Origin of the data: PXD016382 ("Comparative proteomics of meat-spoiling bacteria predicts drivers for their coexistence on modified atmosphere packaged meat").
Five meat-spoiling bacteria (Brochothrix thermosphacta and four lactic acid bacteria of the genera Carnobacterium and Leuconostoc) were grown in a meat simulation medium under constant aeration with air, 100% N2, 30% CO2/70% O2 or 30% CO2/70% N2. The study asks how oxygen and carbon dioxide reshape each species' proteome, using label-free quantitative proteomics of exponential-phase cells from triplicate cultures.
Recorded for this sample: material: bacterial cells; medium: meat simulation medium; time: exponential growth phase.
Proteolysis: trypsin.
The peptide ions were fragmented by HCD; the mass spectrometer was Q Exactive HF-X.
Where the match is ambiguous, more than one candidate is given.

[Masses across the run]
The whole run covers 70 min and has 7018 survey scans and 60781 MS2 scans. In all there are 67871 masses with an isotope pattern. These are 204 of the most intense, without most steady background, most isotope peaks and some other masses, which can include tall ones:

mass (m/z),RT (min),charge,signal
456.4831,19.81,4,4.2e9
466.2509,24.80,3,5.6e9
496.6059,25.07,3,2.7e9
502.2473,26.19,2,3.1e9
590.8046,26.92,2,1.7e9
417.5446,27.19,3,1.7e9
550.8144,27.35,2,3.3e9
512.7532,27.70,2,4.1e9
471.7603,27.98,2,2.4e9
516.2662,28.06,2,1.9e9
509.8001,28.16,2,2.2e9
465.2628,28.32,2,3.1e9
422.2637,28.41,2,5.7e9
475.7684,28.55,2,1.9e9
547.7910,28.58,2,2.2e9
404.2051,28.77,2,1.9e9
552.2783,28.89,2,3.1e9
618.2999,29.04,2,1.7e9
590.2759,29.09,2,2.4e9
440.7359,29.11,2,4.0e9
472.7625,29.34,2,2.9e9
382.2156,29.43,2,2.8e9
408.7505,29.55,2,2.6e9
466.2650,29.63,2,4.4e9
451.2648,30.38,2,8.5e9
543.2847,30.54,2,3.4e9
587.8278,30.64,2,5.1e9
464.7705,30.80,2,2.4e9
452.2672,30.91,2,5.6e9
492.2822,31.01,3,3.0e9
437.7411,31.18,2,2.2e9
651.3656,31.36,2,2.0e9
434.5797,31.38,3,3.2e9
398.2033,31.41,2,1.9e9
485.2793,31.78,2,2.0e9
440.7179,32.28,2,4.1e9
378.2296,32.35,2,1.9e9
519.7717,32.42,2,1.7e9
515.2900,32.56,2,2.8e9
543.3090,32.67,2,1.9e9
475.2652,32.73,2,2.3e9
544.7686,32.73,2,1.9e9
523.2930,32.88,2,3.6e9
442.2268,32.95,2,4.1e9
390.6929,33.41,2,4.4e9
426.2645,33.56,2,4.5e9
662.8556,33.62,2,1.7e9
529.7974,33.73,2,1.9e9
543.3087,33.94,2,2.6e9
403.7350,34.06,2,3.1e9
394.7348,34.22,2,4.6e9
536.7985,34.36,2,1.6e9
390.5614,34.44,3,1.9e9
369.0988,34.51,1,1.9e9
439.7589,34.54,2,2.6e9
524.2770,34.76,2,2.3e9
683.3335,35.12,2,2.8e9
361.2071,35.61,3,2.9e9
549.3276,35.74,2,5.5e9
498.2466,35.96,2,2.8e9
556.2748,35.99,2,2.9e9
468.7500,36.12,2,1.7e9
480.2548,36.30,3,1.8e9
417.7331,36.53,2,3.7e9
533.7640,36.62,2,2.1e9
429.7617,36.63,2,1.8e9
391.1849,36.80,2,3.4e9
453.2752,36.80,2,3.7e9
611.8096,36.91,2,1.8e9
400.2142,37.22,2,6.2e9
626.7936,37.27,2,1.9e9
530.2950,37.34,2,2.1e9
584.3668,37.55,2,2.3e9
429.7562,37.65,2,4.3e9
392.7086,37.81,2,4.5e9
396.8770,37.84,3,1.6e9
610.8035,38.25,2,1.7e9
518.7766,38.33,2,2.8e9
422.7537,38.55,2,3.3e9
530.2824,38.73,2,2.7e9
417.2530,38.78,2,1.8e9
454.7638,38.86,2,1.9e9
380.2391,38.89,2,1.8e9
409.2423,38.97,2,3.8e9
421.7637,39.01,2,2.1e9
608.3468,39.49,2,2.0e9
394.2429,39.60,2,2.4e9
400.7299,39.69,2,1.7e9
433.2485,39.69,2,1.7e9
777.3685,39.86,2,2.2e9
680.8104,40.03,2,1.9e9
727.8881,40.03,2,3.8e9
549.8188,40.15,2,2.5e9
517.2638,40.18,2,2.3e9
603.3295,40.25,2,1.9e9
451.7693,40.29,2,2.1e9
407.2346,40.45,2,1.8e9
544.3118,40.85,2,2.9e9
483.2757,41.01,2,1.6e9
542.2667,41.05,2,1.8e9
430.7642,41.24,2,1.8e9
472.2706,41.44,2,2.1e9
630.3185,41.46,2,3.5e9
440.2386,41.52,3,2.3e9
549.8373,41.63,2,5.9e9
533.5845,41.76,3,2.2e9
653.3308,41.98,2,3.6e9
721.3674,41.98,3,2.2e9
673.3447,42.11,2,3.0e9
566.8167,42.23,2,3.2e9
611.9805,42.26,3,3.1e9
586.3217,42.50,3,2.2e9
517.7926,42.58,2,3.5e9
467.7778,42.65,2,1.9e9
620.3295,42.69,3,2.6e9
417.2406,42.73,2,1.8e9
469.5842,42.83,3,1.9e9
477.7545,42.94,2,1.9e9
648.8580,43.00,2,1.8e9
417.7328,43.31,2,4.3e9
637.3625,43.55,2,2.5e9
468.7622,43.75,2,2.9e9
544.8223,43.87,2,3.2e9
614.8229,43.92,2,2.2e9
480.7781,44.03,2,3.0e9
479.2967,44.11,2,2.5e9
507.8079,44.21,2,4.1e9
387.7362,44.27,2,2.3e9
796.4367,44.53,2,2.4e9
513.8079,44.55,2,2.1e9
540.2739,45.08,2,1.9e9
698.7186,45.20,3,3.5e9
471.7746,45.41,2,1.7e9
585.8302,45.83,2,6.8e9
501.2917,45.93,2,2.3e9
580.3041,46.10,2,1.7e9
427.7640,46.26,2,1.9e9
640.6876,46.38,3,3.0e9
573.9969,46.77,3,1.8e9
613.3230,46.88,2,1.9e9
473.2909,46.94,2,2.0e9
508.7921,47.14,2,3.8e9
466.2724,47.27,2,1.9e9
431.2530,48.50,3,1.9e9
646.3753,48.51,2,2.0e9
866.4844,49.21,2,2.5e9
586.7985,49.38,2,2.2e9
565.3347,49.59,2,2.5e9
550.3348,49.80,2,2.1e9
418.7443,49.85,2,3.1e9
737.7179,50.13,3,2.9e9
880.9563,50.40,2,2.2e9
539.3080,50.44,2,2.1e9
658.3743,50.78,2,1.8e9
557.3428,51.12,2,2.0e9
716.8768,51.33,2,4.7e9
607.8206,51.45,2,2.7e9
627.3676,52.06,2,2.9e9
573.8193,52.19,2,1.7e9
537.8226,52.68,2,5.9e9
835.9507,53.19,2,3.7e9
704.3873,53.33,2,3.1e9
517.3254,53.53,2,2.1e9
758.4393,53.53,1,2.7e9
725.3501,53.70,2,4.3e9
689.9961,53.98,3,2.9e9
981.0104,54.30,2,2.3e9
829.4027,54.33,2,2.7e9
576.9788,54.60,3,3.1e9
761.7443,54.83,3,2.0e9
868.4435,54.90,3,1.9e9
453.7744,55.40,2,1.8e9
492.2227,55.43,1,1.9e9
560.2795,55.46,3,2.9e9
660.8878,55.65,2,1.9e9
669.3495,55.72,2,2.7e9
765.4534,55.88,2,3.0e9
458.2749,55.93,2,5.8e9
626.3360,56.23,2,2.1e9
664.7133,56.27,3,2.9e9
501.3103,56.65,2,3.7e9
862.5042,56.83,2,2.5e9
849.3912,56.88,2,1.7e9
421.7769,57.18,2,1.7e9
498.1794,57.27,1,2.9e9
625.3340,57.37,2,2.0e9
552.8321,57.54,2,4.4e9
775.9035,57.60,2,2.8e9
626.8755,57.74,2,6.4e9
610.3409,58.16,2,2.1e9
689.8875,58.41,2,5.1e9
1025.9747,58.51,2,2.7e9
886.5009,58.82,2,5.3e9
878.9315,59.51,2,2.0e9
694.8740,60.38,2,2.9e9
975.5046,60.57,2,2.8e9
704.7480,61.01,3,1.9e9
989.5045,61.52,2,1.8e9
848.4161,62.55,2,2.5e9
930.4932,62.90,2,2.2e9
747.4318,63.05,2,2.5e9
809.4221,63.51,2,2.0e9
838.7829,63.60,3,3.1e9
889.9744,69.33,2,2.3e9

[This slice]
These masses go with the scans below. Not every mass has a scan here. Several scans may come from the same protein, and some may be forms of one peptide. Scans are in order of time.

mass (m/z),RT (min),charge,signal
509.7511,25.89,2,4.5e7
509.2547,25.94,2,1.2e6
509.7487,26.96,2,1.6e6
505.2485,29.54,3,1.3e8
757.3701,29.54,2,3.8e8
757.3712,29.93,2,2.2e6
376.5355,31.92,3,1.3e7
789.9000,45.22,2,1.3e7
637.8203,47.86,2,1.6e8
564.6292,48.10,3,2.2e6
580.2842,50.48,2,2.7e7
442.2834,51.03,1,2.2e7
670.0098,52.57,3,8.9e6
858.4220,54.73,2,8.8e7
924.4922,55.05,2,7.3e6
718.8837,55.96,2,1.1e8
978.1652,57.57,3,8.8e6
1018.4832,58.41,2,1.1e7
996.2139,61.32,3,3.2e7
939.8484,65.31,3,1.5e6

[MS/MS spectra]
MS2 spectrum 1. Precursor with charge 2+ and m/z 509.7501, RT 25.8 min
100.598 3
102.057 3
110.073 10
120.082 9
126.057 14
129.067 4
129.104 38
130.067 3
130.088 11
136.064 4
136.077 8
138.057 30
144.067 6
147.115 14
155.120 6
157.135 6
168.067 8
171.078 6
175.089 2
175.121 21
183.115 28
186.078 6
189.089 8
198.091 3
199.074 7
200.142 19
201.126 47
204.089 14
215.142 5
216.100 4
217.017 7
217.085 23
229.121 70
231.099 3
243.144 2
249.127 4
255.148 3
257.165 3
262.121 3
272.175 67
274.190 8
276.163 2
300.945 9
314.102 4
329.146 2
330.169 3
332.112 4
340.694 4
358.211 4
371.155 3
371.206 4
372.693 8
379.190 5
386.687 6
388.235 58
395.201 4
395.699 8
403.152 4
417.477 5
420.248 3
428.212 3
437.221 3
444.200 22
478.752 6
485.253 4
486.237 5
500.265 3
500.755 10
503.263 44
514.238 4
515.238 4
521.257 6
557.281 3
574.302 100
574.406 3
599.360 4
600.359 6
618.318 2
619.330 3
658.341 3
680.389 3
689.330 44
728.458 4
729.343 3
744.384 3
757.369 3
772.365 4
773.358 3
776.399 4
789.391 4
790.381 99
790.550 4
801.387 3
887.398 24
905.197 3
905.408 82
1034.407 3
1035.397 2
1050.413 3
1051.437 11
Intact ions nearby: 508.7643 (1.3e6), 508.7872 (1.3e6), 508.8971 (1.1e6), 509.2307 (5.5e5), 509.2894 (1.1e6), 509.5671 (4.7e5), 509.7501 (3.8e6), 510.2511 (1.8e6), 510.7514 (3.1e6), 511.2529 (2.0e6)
Best match: IDTDAN[+0.9840]NVR (0.98)
From: Acetate kinase (ackA, A0AB35G0G8)
Ion assignments:
| m/z | ion |
|---|---|
| 574.302 | y5 |
| 790.381 | y7 |
| 905.408 | y8 |
| 229.121 | b2 |
| 388.235 | y3 |
| 201.126 | a2 |
| 503.263 | y4 |
| 689.330 | y6 |
| 887.398 | y8-H2O |
| 217.085 | int DT |
| 444.200 | y8-H2O++ |
| 175.121 | y1 |
| 274.190 | y2 |
| 189.089 | int DT-CO |
| 199.074 | int DT-H2O |
| 386.687 | y7-H2O++ |
| 486.237 | y4-NH3 |
| 314.102 | int DTD-H2O |
| 772.365 | y7-H2O |
| 403.152 | int DTDA |
| 485.253 | y4-H2O |
| 332.112 | int DTD |
| 371.206 | y3-NH3 |
| 330.169 | b3 |
| 257.165 | y2-NH3 |
| 773.358 | y7-NH3 |

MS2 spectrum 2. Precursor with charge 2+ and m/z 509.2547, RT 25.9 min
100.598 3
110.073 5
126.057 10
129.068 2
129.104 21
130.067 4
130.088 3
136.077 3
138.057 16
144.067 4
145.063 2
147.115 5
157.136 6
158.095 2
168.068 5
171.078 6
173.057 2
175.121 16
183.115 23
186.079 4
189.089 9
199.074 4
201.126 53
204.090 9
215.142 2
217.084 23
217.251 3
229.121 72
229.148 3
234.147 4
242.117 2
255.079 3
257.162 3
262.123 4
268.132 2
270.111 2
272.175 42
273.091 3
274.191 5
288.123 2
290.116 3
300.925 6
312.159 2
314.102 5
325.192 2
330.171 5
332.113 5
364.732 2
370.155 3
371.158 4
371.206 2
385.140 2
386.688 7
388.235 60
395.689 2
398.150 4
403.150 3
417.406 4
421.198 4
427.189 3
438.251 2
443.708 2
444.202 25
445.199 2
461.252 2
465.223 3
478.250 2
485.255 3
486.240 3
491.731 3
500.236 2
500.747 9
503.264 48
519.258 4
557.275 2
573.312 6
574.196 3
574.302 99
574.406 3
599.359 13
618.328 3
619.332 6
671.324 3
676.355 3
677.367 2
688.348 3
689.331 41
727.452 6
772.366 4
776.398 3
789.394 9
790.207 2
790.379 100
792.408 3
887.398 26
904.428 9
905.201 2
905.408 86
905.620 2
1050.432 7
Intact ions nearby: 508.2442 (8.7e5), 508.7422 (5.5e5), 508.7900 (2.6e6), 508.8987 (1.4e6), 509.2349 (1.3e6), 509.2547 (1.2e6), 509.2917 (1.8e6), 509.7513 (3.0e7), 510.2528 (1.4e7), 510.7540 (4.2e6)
Against scan 1, the neutral mass is about 0.99 Da lighter. Recurring here: scan 1's b2, b3, y1, y2 and y3. Moved by the same mass: scan 1's y5 to 573.312, y6 to 688.348, y7 to 789.394, y8 to 904.428.
Best match: IDTDANNVR (0.90)
From: Acetate kinase (ackA, A0AB35G0G8)
Ion assignments:
| m/z | ion |
|---|---|
| 229.121 | b2 |
| 388.235 | y3 |
| 201.126 | a2 |
| 887.398 | y8-NH3 |
| 444.202 | y8-NH3++ |
| 175.121 | y1 |
| 500.747 | p-NH3++ |
| 789.394 | y7 |
| 904.428 | y8 |
| 386.688 | y7-NH3++ |
| 573.312 | y5 |
| 314.102 | int DTD-H2O |
| 274.191 | y2 |
| 330.171 | b3 |
| 332.113 | int DTD |
| 772.366 | y7-NH3 |
| 688.348 | y6 |
| 403.150 | int DTDA |
| 257.162 | y2-NH3 |
| 427.189 | b4-H2O |
| 485.255 | y4-NH3 |
| 671.324 | y6-NH3 |
| 371.206 | y3-NH3 |
| 312.159 | b3-H2O |
| 445.199 | b4 |
| 270.111 | int TDA-H2O |
| 288.123 | int TDA |
| 443.708 | y8-H2O++ |
| 158.095 | y1-NH3 |

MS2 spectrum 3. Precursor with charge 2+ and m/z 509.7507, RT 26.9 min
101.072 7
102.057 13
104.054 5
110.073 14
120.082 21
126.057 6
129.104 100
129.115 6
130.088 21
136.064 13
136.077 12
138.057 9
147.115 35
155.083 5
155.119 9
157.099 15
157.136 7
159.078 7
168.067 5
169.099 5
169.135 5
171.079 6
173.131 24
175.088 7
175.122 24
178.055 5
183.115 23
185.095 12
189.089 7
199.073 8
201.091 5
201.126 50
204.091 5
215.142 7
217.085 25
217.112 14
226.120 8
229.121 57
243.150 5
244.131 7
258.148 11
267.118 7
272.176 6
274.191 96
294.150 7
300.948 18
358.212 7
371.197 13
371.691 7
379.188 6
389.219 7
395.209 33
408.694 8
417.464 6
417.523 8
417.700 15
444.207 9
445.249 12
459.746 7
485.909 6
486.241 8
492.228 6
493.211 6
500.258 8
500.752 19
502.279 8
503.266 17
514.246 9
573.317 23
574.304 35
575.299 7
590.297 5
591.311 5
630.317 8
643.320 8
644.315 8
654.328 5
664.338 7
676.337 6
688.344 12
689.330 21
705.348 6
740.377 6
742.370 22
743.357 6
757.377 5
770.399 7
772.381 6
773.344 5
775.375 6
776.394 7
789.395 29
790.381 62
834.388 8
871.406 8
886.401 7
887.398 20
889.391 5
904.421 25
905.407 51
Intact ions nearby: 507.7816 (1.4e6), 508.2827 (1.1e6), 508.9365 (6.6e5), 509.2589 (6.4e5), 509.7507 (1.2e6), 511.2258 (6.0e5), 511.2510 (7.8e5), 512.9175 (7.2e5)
The same precursor as scan 1. A modification may sit on another residue here, which would move the fragments between the two sites. The peaks in common include scan 1's b2, y1, y2, y4, y5, y6, y7 and y8.
Best match: IDTDANN[+0.9840]VR (0.98)
From: Acetate kinase (ackA, A0AB35G0G8)
Ion assignments:
| m/z | ion |
|---|---|
| 274.191 | y2 |
| 790.381 | y7 |
| 229.121 | b2 |
| 905.407 | y8 |
| 201.126 | a2 |
| 574.304 | y5 |
| 175.122 | y1 |
| 689.330 | y6 |
| 887.398 | y8-H2O |
| 503.266 | y4 |
| 444.207 | y8-H2O++ |
| 486.241 | y4-NH3 |
| 389.219 | y3 |
| 129.115 | R immonium |

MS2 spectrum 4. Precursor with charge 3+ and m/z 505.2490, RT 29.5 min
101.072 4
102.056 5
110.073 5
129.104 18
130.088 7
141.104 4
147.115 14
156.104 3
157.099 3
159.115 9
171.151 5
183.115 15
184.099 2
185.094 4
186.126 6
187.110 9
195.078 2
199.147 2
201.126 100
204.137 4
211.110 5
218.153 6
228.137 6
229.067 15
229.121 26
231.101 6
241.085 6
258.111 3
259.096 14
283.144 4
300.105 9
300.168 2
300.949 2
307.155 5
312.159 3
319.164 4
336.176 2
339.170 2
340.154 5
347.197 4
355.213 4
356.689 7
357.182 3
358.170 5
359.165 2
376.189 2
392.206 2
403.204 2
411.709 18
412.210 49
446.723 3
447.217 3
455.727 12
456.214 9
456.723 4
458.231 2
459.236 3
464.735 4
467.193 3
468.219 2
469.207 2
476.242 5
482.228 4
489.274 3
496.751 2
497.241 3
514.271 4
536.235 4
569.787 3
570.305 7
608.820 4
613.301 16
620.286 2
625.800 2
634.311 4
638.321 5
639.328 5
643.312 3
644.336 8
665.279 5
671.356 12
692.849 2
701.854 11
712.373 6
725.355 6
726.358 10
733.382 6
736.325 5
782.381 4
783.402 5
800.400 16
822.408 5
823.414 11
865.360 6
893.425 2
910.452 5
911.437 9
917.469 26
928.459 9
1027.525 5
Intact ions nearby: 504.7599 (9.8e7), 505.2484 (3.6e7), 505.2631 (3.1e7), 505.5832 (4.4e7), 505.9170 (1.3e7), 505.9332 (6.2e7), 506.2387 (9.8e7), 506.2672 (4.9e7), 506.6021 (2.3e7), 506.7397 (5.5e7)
Best match: DLEEVQETNTHAK (0.99)
From: Acetate kinase (ackA, A0AB35G0G8)
Ion assignments:
| m/z | ion |
|---|---|
| 201.126 | a2 |
| 229.121 | b2 |
| 129.104 | y1-H2O |
| 800.400 | y7 |
| 147.115 | y1 |
| 671.356 | y6 |
| 455.727 | y8-H2O++ |
| 928.459 | y8 |
| 911.437 | y8-NH3 |
| 570.305 | y5 |
| 130.088 | y1-NH3 |
| 218.153 | y2 |
| 340.154 | b3-H2O |
| 211.110 | b2-H2O |
| 102.056 | E immonium |
| 110.073 | H immonium |
| 910.452 | y8-H2O |
| 1027.525 | y9 |
| 355.213 | y3 |
| 514.271 | y9++ |
| 101.072 | Q immonium |
| 464.735 | y8++ |
| 634.311 | y11-H2O++ |
| 569.787 | y10-H2O++ |
| 643.312 | y11++ |
| 357.182 | int EVQ |
| 339.170 | int EVQ-H2O |
| 458.231 | int VQET |

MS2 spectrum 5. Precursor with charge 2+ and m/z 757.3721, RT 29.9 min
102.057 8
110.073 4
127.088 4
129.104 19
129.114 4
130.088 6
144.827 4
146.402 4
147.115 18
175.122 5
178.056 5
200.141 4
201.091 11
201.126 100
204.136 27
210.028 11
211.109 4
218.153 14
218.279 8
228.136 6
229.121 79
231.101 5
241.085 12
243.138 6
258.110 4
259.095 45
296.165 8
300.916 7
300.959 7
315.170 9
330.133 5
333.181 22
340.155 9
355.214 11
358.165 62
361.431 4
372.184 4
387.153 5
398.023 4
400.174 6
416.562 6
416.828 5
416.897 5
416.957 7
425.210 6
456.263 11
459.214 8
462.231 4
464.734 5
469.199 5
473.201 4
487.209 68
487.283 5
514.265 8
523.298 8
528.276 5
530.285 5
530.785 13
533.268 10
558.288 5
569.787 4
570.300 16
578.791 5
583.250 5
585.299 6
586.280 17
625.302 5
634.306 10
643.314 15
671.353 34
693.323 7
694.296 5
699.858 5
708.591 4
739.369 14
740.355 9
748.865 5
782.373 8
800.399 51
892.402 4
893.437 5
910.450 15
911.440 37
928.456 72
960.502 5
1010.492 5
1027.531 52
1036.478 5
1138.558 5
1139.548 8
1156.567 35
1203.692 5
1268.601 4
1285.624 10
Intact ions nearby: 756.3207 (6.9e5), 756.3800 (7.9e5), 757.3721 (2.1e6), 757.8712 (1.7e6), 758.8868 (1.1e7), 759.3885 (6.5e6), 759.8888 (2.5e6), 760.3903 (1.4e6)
The same neutral mass as scan 4, at another charge and at about the same time. Recurring here: that scan's y5, y6, y7, y8, y8++, y9, y9++ and y11++.
Best match: DLEEVQETNTHAK (0.99)
From: Acetate kinase (ackA, A0AB35G0G8)
Ion assignments:
| m/z | ion |
|---|---|
| 201.126 | a2 |
| 229.121 | b2 |
| 928.456 | y8 |
| 487.209 | b4 |
| 358.165 | b3 |
| 1027.531 | y9 |
| 800.399 | y7 |
| 259.095 | int EE |
| 911.440 | y8-NH3 |
| 1156.567 | y10 |
| 671.353 | y6 |
| 129.104 | y1-H2O |
| 147.115 | y1 |
| 586.280 | b5 |
| 570.300 | y5 |
| 643.314 | y11++ |
| 910.450 | y8-H2O |
| 218.153 | y2 |
| 241.085 | int EE-H2O |
| 355.214 | y3 |
| 456.263 | y4 |
| 1285.624 | y11 |
| 634.306 | y11-H2O++ |
| 340.155 | b3-H2O |
| 459.214 | a4 |
| 102.057 | E immonium |
| 514.265 | y9++ |
| 1139.548 | y10-NH3 |
| 243.138 | int LE |
| 130.088 | y1-NH3 |
| 228.136 | int VQ |
| 1138.558 | y10-H2O |
| 469.199 | b4-H2O |
| 231.101 | int ET |
| 748.865 | p-NH3++ |
| 464.734 | y8++ |
| 699.858 | y12++ |
| 558.288 | a5 |
| 1010.492 | y9-NH3 |
| 578.791 | y10++ |
| 569.787 | y10-H2O++ |
| 110.073 | H immonium |
| 372.184 | int LEE |
| 1268.601 | y11-NH3 |
| 211.109 | b2-H2O |
| 258.110 | int QE |
| 200.141 | y2-H2O |

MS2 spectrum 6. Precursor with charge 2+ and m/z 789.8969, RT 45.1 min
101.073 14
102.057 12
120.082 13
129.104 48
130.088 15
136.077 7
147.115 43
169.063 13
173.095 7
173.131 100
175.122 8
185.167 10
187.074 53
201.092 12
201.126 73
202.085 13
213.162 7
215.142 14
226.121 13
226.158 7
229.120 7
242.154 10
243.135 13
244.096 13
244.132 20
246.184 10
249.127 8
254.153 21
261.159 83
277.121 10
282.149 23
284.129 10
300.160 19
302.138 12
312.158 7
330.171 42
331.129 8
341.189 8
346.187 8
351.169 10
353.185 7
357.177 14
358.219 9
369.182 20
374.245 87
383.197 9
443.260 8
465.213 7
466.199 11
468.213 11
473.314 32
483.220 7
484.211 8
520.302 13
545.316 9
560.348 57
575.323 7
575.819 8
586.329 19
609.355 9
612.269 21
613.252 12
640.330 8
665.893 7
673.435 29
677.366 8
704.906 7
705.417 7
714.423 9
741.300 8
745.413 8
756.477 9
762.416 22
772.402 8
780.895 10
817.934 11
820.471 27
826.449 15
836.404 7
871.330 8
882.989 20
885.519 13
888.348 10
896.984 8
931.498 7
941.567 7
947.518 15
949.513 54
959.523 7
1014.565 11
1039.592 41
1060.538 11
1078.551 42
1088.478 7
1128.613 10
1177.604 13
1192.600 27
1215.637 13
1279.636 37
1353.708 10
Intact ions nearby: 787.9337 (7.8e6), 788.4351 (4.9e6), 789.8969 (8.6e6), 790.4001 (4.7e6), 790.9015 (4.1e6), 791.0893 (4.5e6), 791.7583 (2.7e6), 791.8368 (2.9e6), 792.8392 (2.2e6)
Best match: EGLSNEEM[+15.9949]LSVLNK (0.99)
From: Acetate kinase (ackA, A0AB35G0G8)
Ion assignments:
| m/z | ion |
|---|---|
| 173.131 | int LS-CO |
| 374.245 | y3 |
| 261.159 | y2 |
| 201.126 | int LS |
| 560.348 | y5 |
| 949.513 | y8 |
| 187.074 | b2 |
| 129.104 | y1-H2O |
| 147.115 | y1 |
| 1078.551 | y9 |
| 1279.636 | y11 |
| 473.314 | y4 |
| 673.435 | y6 |
| 820.471 | y7 |
| 1192.600 | y10 |
| 282.149 | b3-H2O |
| 612.269 | b6-H2O |
| 369.182 | b4-H2O |
| 244.132 | y2-NH3 |
| 300.160 | b3 |
| 130.088 | y1-NH3 |
| 244.096 | int NE |
| 1215.637 | y11-CH4SO |
| 202.085 | int SN |
| 885.519 | y8-CH4SO |
| 169.063 | b2-H2O |
| 613.252 | b6-NH3 |
| 102.057 | a1 |
| 1014.565 | y9-CH4SO |
| 1060.538 | y9-H2O |
| 780.895 | p-H2O++ |
| 888.348 | b8-H2O |
| 185.167 | int VL-CO |
| 331.129 | int SNE |
| 484.211 | b5-NH3 |
| 213.162 | int VL |
| 1088.478 | b10-H2O |
| 931.498 | y8-H2O |

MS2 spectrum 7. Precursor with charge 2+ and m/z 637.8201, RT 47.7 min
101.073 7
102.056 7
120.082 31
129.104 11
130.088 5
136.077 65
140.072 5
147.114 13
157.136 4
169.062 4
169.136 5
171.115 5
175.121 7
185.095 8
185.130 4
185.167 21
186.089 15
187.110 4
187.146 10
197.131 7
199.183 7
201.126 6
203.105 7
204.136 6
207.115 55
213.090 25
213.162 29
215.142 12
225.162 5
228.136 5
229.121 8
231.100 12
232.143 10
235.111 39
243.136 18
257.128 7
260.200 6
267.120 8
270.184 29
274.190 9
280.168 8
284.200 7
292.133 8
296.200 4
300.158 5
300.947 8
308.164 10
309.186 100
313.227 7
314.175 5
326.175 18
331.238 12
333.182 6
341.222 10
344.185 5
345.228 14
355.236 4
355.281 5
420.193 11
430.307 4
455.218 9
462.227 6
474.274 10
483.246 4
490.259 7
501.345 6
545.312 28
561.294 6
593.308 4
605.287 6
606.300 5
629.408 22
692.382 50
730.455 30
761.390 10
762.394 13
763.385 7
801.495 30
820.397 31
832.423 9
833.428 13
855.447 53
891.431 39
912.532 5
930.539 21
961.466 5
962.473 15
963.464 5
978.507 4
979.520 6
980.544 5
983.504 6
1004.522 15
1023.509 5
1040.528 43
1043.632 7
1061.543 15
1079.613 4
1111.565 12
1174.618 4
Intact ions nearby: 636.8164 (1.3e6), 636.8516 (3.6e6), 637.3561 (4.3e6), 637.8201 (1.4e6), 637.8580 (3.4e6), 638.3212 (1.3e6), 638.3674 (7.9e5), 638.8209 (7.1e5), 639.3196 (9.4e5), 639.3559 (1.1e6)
Best match: YAGQYFAELGR (0.99)
From: Acetate kinase (ackA, A0AB35G0G8)
Ion assignments:
| m/z | ion |
|---|---|
| 136.077 | Y immonium |
| 207.115 | a2 |
| 855.447 | y7 |
| 692.382 | y6 |
| 1040.528 | y9 |
| 235.111 | b2 |
| 120.082 | F immonium |
| 545.312 | y5 |
| 345.228 | y3 |
| 1111.565 | y10 |
| 420.193 | b4 |
| 474.274 | y4 |
| 232.143 | y2 |
| 292.133 | b3 |
| 175.121 | y1 |
| 257.128 | int AGQ |
| 101.073 | Q immonium |
| 102.056 | E immonium |
| 983.504 | y8 |
| 314.175 | int AEL |
| 1023.509 | y9-NH3 |
| 300.158 | int ELG |
Probable co-eluting peptide: ETLEATGAAVALK (2+, m/z 637.36): y1 147.114, b2 231.100, y2 260.200, y3 331.238, b3 344.185, y4 430.307, y5 501.345, y7 629.408, y8 730.455, y9 801.495, y10 930.539

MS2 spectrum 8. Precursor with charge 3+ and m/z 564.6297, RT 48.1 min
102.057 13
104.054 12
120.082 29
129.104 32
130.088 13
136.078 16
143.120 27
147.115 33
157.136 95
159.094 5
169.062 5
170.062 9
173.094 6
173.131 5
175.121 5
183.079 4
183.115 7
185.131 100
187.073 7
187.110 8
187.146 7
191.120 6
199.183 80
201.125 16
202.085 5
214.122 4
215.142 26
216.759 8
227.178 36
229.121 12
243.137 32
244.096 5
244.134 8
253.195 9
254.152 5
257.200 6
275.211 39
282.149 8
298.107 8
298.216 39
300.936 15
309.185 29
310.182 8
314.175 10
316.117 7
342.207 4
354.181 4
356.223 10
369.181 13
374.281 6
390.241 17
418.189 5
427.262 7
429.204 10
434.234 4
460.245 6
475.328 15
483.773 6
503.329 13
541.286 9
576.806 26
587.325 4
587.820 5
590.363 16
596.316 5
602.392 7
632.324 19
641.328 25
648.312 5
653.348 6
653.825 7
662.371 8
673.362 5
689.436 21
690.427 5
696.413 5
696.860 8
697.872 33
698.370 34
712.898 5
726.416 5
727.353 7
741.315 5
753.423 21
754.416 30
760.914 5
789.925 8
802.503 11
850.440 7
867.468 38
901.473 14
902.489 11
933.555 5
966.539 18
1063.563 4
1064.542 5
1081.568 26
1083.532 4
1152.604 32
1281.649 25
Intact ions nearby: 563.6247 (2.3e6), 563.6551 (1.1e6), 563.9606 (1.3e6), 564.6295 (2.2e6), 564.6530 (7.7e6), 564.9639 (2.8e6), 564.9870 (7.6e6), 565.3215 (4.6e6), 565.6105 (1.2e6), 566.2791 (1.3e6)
Relative to scan 6, the neutral mass is about 113.09 Da heavier. Recurring here: that scan's b2 and y1. Shifted by that mass: that scan's y7 to 933.555 (y8 here).
Best match: EGLSNEEMLSVLN[+0.9840]KK (0.90)
From: Acetate kinase (ackA, A0AB35G0G8)
Ion assignments:
| m/z | ion |
|---|---|
| 275.211 | y2 |
| 147.115 | y1 |
| 129.104 | y1-H2O |
| 689.436 | y6 |
| 390.241 | y3 |
| 369.181 | b4-H2O |
| 130.088 | y1-NH3 |
| 503.329 | y4 |
| 102.057 | a1 |
| 104.054 | M immonium |
| 802.503 | y7 |
| 187.110 | y3-NH3++ |
| 282.149 | b3-H2O |
| 696.860 | y12++ |
| 187.073 | b2 |
| 602.392 | y5 |
| 257.200 | y2-H2O |
| 653.348 | y11++ |
| 587.820 | y10-NH3++ |
| 169.062 | b2-H2O |
| 933.555 | y8 |
| 741.315 | b7-H2O |
| 596.316 | y10++ |
| 587.325 | y10-H2O++ |

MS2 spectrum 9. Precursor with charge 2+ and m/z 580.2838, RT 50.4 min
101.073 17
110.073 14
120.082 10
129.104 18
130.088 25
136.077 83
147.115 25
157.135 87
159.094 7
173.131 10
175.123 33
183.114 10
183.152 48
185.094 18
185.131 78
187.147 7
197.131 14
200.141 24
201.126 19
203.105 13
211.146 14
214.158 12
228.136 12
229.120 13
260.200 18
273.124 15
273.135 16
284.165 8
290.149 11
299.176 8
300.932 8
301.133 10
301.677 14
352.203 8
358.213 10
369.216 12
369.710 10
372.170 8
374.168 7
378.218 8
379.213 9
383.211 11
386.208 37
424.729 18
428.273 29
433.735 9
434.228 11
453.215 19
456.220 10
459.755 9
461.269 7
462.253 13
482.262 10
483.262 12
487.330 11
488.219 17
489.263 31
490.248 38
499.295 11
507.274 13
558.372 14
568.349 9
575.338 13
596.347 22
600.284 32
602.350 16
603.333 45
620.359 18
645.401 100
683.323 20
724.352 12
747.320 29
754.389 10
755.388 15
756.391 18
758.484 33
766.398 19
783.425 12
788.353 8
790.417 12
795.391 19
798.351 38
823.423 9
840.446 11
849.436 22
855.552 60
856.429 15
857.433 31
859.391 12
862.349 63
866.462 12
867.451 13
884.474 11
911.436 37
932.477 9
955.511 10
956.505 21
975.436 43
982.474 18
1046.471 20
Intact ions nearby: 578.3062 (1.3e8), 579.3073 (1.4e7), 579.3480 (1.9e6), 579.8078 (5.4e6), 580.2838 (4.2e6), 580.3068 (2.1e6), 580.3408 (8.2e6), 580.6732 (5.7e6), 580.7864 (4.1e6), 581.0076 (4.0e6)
Best match: LALDM[+15.9949]FYDR (0.99)
From: Acetate kinase (ackA, A0AB35G0G8)
Ion assignments:
| m/z | ion |
|---|---|
| 157.135 | a2 |
| 136.077 | Y immonium |
| 185.131 | b2 |
| 862.349 | y6 |
| 975.436 | y7 |
| 798.351 | y6-CH4SO |
| 911.436 | y7-CH4SO |
| 175.123 | y1 |
| 600.284 | y4 |
| 747.320 | y5 |
| 1046.471 | y8 |
| 683.323 | y5-CH4SO |
| 453.215 | y3 |
| 982.474 | y8-CH4SO |
| 488.219 | y7++ |
| 273.124 | y2-NH3 |
| 290.149 | y2 |
| 456.220 | y7-CH4SO++ |
| 120.082 | F immonium |
| 374.168 | y5++ |
Probable co-eluting peptide: QLQHLYTPISANLIK (3+, m/z 580.34): y1 147.115, y2 260.200, y4 487.330, b4 507.274, b5 620.359, y6 645.401, y7 758.484, b6 783.425, b7 884.474

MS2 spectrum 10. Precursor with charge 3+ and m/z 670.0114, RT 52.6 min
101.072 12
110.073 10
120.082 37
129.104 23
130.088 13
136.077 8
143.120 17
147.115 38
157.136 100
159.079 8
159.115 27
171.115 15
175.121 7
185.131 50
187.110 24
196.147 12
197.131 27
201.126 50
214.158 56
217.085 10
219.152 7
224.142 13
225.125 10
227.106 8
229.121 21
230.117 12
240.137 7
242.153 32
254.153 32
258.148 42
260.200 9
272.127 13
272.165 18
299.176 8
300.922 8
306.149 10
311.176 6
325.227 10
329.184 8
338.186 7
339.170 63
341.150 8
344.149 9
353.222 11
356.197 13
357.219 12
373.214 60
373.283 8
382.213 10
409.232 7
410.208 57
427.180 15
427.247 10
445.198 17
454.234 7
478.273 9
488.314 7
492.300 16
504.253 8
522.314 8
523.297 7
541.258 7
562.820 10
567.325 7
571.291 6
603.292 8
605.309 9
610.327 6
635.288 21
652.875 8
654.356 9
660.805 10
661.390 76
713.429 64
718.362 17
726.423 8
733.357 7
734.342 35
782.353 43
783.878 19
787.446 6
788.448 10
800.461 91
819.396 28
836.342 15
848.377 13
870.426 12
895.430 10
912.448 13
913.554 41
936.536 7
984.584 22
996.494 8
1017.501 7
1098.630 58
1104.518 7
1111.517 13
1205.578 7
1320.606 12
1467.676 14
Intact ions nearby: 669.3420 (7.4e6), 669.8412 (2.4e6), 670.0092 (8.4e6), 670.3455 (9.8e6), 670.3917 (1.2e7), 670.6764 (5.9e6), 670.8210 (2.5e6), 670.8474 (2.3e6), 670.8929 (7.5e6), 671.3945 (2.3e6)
Best match: ALSVAVFDTSFHQTMPEK (0.99)
From: Acetate kinase (ackA, A0AB35G0G8)
Ion assignments:
| m/z | ion |
|---|---|
| 157.136 | a2 |
| 373.214 | y3 |
| 185.131 | b2 |
| 258.148 | y2-H2O |
| 147.115 | y1 |
| 120.082 | F immonium |
| 734.342 | y12++ |
| 254.153 | b3-H2O |
| 819.396 | y14++ |
| 187.110 | y3++ |
| 129.104 | y1-H2O |
| 783.878 | y13++ |
| 272.165 | b3 |
| 1467.676 | y12 |
| 130.088 | y1-NH3 |
| 912.448 | y16++ |
| 101.072 | Q immonium |
| 357.219 | int SVAV |
| 870.426 | y7 |
| 1320.606 | y11 |
| 353.222 | b4-H2O |
| 660.805 | y11++ |
| 110.073 | H immonium |
| 605.309 | y5 |
| 504.253 | y4 |
| 603.292 | y10++ |
| 1205.578 | y10 |
| 1017.501 | y8 |

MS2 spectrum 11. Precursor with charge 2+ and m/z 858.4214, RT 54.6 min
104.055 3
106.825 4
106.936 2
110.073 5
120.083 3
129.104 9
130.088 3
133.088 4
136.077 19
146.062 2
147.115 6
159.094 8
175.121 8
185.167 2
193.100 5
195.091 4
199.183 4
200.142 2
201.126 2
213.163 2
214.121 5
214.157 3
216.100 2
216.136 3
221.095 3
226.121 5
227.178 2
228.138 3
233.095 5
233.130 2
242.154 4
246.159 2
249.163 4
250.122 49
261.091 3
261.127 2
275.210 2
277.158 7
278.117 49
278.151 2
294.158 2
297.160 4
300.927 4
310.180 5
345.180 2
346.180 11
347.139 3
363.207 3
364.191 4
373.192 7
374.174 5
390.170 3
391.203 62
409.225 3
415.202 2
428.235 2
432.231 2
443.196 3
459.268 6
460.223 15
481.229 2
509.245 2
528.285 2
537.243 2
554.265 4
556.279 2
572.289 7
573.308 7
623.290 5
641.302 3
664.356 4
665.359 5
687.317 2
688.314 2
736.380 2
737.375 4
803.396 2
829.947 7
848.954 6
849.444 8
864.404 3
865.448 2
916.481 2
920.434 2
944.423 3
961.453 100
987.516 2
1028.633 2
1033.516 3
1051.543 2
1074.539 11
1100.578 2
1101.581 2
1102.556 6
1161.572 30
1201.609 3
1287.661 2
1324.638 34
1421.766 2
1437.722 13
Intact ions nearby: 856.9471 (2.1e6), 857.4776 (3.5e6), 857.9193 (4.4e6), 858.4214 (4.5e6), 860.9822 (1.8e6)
Best match: NYLYSIPYEYYAR selected as M+1 (0.99)
From: Acetate kinase (ackA, A0AB35G0G8)
Ion assignments:
| m/z | ion |
|---|---|
| 961.453 | y7 |
| 391.203 | b3 |
| 278.117 | b2 |
| 250.122 | a2 |
| 1324.638 | y10 |
| 1161.572 | y9 |
| 136.077 | Y immonium |
| 1437.722 | y11 |
| 1074.539 | y8 |
| 346.180 | int LYS-H2O |
| 175.121 | y1 |
| 572.289 | y4 |
| 277.158 | int YL |
| 373.192 | b3-H2O |
| 623.290 | b5-H2O |
| 374.174 | b3-NH3 |
| 249.163 | int YL-CO |
| 554.265 | b4 |
| 364.191 | int LYS |
| 363.207 | a3 |
| 944.423 | y7-NH3 |
| 641.302 | b5 |
| 864.404 | y6 |
| 409.225 | y3 |
| 390.170 | int PYE |
| 261.091 | b2-NH3 |
| 736.380 | b6-H2O |
| 233.130 | int PY-CO |
| 261.127 | int PY |
| 481.229 | y7++ |
| 537.243 | b4-NH3 |
| 246.159 | y2 |
| 201.126 | int SI |

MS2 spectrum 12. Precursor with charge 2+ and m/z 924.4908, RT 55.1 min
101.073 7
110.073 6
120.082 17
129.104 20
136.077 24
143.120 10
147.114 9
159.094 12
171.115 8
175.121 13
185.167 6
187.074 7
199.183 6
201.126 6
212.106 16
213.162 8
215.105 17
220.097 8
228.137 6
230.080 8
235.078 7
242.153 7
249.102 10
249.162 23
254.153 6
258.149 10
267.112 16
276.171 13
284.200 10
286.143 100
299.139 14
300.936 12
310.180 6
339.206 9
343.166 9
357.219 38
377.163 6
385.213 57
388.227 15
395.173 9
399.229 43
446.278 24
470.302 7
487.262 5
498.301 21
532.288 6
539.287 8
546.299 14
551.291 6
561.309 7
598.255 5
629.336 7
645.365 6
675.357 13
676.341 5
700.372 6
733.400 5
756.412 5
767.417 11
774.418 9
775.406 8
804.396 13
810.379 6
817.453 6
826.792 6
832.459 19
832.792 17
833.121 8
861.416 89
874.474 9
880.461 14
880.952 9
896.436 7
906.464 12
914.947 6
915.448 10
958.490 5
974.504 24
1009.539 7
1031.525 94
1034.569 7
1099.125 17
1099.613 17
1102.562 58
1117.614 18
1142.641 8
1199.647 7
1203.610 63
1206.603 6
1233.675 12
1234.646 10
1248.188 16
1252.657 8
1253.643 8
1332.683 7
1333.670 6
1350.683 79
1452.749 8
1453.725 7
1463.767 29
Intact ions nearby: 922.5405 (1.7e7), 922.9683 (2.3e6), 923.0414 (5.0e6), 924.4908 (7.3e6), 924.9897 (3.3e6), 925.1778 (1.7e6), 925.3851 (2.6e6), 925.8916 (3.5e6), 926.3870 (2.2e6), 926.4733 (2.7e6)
Best match: VDAVIFTAGIGENDAVTR (0.99)
From: Acetate kinase (ackA, A0AB35G0G8)
Ion assignments:
| m/z | ion |
|---|---|
| 286.143 | b3 |
| 1031.525 | y10 |
| 861.416 | y8 |
| 1350.683 | y13 |
| 1203.610 | y12 |
| 1102.562 | y11 |
| 385.213 | b4 |
| 399.229 | int DAVI |
| 357.219 | a4 |
| 1463.767 | y14 |
| 974.504 | y9 |
| 446.278 | y4 |
| 498.301 | b5 |
| 120.082 | F immonium |
| 215.105 | b2 |
| 675.357 | y6 |
| 175.121 | y1 |
| 804.396 | y7 |
| 276.171 | y2 |
| 258.149 | a3 |
| 284.200 | int AVI |
| 143.120 | int AV-CO |
| 874.474 | b9 |
| 230.080 | int ND |
| 171.115 | int AV |
| 213.162 | int VI |
| 470.302 | a5 |
| 1332.683 | y13-H2O |
| 561.309 | y5 |
| 242.153 | int AGI |
| 187.074 | int DA |
| 201.126 | int VT |
| 228.137 | int GIG |
| 817.453 | b8 |
| 645.365 | b6 |
| 185.167 | int VI-CO |

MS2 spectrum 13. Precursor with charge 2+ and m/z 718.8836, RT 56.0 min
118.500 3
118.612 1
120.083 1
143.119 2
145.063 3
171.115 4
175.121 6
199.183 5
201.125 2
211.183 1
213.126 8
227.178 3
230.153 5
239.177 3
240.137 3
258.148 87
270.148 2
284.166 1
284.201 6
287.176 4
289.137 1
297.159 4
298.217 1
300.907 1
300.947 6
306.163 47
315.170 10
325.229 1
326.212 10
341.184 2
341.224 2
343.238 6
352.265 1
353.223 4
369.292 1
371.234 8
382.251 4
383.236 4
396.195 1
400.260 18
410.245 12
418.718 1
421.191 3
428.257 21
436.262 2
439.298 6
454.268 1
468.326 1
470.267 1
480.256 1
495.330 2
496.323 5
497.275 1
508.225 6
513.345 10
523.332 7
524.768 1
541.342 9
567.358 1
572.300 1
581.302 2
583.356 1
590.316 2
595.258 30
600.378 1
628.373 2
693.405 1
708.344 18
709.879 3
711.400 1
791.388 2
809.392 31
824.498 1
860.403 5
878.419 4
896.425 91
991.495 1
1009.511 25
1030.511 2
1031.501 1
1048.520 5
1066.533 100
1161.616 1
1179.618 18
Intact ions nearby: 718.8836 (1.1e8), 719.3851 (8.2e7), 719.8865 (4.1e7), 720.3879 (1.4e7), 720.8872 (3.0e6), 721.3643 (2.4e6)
Best match: SGLLGLSTISSDMR (0.50); or SGLLGISTISSDMR (0.50)
Leucine and isoleucine cannot be told apart here.
From: Acetate kinase (ackA, A0AB35G0G8)
Ion assignments for the leading candidate:
| m/z | ion |
|---|---|
| 1066.533 | y10 |
| 896.425 | y8 |
| 258.148 | b3 |
| 306.163 | y2 |
| 809.392 | y7 |
| 595.258 | y5 |
| 1009.511 | y9 |
| 428.257 | b5 |
| 400.260 | a5 |
| 708.344 | y6 |
| 1179.618 | y11 |
| 410.245 | b5-H2O |
| 513.345 | a6 |
| 541.342 | b6 |
| 371.234 | b4 |
| 523.332 | b6-H2O |
| 284.201 | int GLL |
| 343.238 | a4 |
| 175.121 | y1 |
| 508.225 | y4 |
| 230.153 | a3 |
| 1048.520 | y10-H2O |
| 199.183 | int LL-CO |
| 171.115 | int GL |
| 878.419 | y8-H2O |
| 353.223 | b4-H2O |
| 227.178 | int LL |
| 240.137 | b3-H2O |
| 145.063 | b2 |
| 421.191 | y3 |
| 709.879 | p-H2O++ |
| 581.302 | y11-H2O++ |
| 590.316 | y11++ |
| 791.388 | y7-H2O |
| 628.373 | b7 |
| 143.119 | int GL-CO |
| 201.125 | int LS |
| 341.224 | int GLLG |
| 991.495 | y9-H2O |
| 824.498 | b9-H2O |
| 600.378 | a7 |
| 524.768 | y10-H2O++ |
| 396.195 | y7-H2O++ |
| 289.137 | y2-NH3 |
| 1161.616 | y11-H2O |

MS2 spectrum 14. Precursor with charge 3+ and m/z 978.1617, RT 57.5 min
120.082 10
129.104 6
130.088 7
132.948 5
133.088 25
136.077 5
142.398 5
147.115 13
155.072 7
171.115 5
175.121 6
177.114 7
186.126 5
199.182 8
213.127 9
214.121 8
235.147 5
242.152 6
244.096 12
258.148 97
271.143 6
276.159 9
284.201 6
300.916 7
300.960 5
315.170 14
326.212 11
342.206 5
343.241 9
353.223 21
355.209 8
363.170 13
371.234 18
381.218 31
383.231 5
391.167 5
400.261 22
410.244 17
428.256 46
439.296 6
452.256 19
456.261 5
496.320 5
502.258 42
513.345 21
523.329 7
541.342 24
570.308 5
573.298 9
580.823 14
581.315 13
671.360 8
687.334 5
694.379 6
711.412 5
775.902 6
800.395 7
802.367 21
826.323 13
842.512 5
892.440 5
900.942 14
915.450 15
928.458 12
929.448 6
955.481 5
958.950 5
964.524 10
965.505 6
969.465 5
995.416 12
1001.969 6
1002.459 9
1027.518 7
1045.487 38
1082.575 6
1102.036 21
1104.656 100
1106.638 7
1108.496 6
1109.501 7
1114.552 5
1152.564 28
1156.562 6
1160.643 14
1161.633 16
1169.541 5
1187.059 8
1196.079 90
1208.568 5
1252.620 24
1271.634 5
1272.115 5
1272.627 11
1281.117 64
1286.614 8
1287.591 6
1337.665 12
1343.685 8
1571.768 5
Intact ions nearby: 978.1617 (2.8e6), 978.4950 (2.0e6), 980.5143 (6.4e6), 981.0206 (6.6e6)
Best match: SGLLGISTISSDMRDLEEVQETNTHAK selected as M+1 (0.99)
From: Acetate kinase (ackA, A0AB35G0G8)
Ion assignments:
| m/z | ion |
|---|---|
| 258.148 | b3 |
| 1196.079 | y21++ |
| 1281.117 | y23++ |
| 428.256 | b5 |
| 1045.487 | y18++ |
| 1152.564 | y20++ |
| 541.342 | b6 |
| 1252.620 | y22++ |
| 400.261 | a5 |
| 353.223 | b4-H2O |
| 513.345 | a6 |
| 1102.036 | y19++ |
| 371.234 | b4 |
| 410.244 | b5-H2O |
| 900.942 | y15++ |
| 147.115 | y1 |
| 928.458 | y8 |
| 1337.665 | y24++ |
| 1272.627 | y23-NH3++ |
| 343.241 | a4 |
| 1187.059 | y21-H2O++ |
| 671.360 | y6 |
| 355.209 | y3 |
| 800.395 | y7 |
| 1027.518 | y9 |
| 130.088 | y1-NH3 |
| 523.329 | b6-H2O |
| 1001.969 | y17++ |
| 129.104 | y1-H2O |
| 284.201 | int GLL |
| 1156.562 | y10 |
| 570.308 | y5 |
| 711.412 | b8-H2O |
| 892.440 | y15-NH3++ |
| 171.115 | int GL |
| 842.512 | b9 |
| 1272.115 | y23-H2O++ |
| 456.261 | y4 |

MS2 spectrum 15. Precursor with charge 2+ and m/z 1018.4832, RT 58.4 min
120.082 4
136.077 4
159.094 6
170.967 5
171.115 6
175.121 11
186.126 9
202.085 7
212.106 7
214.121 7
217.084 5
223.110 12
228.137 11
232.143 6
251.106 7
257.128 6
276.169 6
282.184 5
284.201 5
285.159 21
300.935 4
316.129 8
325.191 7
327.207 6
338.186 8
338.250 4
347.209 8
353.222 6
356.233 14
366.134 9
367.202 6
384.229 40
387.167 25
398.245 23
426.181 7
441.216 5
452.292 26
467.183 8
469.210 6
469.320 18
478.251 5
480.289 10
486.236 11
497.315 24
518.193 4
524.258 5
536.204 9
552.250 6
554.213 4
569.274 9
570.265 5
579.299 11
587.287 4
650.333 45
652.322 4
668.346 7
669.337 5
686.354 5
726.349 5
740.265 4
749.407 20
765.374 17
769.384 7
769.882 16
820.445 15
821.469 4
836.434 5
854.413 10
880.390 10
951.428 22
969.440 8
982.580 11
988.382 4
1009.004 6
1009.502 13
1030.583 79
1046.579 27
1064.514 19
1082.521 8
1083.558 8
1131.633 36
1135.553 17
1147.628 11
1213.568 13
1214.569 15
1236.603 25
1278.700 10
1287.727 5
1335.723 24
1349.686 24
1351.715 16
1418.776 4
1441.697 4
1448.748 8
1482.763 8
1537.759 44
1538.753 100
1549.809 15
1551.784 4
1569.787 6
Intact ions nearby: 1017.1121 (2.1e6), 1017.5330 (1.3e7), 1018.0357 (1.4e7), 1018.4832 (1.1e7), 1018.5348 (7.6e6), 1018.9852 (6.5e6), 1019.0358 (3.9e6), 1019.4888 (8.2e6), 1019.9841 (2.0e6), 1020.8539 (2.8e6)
Best match: SYDTSM[+15.9949]GFTPLAGLTMATR (0.90)
From: Acetate kinase (ackA, A0AB35G0G8)
Ion assignments:
| m/z | ion |
|---|---|
| 1030.583 | y10 |
| 1131.633 | y11 |
| 452.292 | int PLAGL |
| 1335.723 | y13 |
| 749.407 | y7 |
| 820.445 | y8 |
| 223.110 | a2 |
| 579.299 | y5 |
| 175.121 | y1 |
| 1278.700 | y12 |
| 536.204 | b5-H2O |
| 366.134 | b3 |
| 467.183 | b4 |
| 1482.763 | y14 |
| 347.209 | y3 |
| 251.106 | b2 |
| 276.169 | y2 |
| 1569.787 | y15 |
| 478.251 | y4 |
| 282.184 | int PLA |
| 988.382 | b9-H2O |
| 1551.784 | y15-H2O |
| 554.213 | b5 |
| 740.265 | b7-H2O |
| 136.077 | Y immonium |
| 120.082 | F immonium |

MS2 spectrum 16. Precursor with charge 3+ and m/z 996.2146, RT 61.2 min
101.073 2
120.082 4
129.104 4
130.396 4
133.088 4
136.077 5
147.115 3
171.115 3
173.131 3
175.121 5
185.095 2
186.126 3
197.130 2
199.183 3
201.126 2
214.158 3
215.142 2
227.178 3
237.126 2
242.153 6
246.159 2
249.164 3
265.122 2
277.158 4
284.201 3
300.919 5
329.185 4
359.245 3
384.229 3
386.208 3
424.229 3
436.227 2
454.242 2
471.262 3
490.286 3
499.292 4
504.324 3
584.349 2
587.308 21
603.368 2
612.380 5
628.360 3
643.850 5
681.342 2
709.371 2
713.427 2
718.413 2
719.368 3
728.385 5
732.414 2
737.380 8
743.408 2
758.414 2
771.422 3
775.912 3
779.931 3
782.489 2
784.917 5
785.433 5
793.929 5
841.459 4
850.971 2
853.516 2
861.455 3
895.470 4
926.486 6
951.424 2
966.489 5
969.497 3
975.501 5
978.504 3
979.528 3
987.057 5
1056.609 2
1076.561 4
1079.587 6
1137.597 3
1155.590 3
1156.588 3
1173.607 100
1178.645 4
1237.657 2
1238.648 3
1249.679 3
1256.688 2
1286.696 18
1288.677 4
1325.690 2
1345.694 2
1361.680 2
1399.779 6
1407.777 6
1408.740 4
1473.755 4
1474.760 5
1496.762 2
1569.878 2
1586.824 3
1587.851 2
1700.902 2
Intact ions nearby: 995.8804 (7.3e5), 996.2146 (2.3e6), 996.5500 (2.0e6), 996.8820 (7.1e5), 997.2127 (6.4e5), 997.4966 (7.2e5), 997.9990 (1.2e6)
Best match: GKEAILTTEDSTVAGLLIPTNEELMIAR selected as M+1 (0.99)
From: Acetate kinase (ackA, A0AB35G0G8)
Ion assignments:
| m/z | ion |
|---|---|
| 1173.607 | y10 |
| 587.308 | y10++ |
| 1286.696 | y11 |
| 737.380 | b15++ |
| 1399.779 | y12 |
| 242.153 | int AGL |
| 926.486 | b9-NH3 |
| 643.850 | y11++ |
| 784.917 | b16-H2O++ |
| 612.380 | b6 |
| 728.385 | b15-H2O++ |
| 793.929 | b16++ |
| 975.501 | y8 |
| 175.121 | y1 |
| 1474.760 | b15 13C |
| 785.433 | y14++ |
| 499.292 | b5 |
| 1076.561 | y9 |
| 329.185 | int KEA |
| 841.459 | b17-H2O++ |
| 1473.755 | b15 |
| 171.115 | int VA |
| 1586.824 | b16 |
| 227.178 | int IL |
| 284.201 | int GLL |
| 1156.588 | y10-NH3 |
| 186.126 | b2 |
| 861.455 | y7 |
| 359.245 | y3 |
| 490.286 | y4 |
| 1155.590 | y10-H2O |
| 386.208 | b4 |
| 173.131 | int TV-CO |
| 199.183 | int IL-CO |
| 732.414 | y6 |
| 246.159 | y2 |
| 603.368 | y5 |
| 713.427 | b7 |
| 1345.694 | b13 |
| 197.130 | int LT-H2O |
| 215.142 | int LT |
| 201.126 | int TV |
| 185.095 | b4-NH3++ |
| 1569.878 | y14 |

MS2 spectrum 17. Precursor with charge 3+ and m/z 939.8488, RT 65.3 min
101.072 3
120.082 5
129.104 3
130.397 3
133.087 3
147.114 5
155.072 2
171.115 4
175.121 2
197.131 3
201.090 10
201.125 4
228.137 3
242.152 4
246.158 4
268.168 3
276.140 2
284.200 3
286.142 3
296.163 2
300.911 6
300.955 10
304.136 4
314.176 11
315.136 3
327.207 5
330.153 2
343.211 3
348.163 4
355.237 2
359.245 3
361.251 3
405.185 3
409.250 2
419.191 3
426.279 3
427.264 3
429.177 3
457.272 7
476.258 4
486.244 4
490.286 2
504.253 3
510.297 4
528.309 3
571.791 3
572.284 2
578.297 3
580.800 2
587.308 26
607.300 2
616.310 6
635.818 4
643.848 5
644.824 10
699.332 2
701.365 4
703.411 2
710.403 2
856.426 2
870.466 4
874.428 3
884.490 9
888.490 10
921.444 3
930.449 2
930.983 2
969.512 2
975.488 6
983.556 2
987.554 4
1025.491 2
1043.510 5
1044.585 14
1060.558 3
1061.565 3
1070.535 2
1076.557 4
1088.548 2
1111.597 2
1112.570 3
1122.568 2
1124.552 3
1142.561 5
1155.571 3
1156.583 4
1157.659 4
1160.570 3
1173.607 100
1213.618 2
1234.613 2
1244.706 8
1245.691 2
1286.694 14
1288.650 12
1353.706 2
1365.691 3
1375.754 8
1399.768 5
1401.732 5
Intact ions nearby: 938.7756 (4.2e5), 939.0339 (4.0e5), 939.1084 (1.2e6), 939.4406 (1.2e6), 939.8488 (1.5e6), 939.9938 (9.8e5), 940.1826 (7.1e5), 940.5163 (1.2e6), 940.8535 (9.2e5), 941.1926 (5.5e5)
Best match: EAILTTEDSTVAGLLIP[+15.9949]TNEELMIAR selected as M+1 (0.85)
From: Acetate kinase (ackA, A0AB35G0G8)
Ion assignments:
| m/z | ion |
|---|---|
| 1288.650 | b13 |
| 314.176 | b3 |
| 201.090 | b2 |
| 975.488 | y8 |
| 1142.561 | b11-H2O |
| 1043.510 | b10-H2O |
| 1401.732 | b14 |
| 510.297 | b5-H2O |
| 1076.557 | y9 |
| 246.158 | y2 |
| 359.245 | y3 |
| 1160.570 | b11 |
| 427.264 | b4 |
| 528.309 | b5 |
| 409.250 | b4-H2O |
| 1213.618 | b12-H2O |
| 175.121 | y1 |
| 296.163 | b3-H2O |
| 490.286 | y4 |

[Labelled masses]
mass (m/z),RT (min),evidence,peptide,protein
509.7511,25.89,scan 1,IDTDAN[+0.9840]NVR,ackA
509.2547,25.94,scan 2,IDTDANNVR,ackA
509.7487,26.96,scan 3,IDTDANN[+0.9840]VR,ackA
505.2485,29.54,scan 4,DLEEVQETNTHAK,ackA
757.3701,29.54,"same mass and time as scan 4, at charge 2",DLEEVQETNTHAK,ackA
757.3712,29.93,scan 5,DLEEVQETNTHAK,ackA
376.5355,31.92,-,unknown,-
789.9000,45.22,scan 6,EGLSNEEM[+15.9949]LSVLNK,ackA
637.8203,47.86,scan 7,YAGQYFAELGR,ackA
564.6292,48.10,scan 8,EGLSNEEMLSVLN[+0.9840]KK,ackA
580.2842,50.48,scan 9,LALDM[+15.9949]FYDR,ackA
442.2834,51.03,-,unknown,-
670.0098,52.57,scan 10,ALSVAVFDTSFHQTMPEK,ackA
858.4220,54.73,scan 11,NYLYSIPYEYYAR selected as M+1,ackA
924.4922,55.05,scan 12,VDAVIFTAGIGENDAVTR,ackA
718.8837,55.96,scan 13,SGLLGLSTISSDMR (I or L uncertain),ackA
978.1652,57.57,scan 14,SGLLGISTISSDMRDLEEVQETNTHAK selected as M+1,ackA
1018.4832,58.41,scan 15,SYDTSM[+15.9949]GFTPLAGLTMATR,ackA
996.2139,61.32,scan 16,GKEAILTTEDSTVAGLLIPTNEELMIAR selected as M+1,ackA
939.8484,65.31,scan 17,EAILTTEDSTVAGLLIP[+15.9949]TNEELMIAR selected as M+1,ackA

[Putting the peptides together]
- Scans 1, 2, 3, 4, 5, 6, 7, 8, 9, 10, 11, 12, 13, 14, 15, 16 and 17: 14 peptides of Acetate kinase (ackA, A0AB35G0G8). These scans cover residues 161-191, 243-261, 277-327, 331-359 and 373-409 of its 415 residues.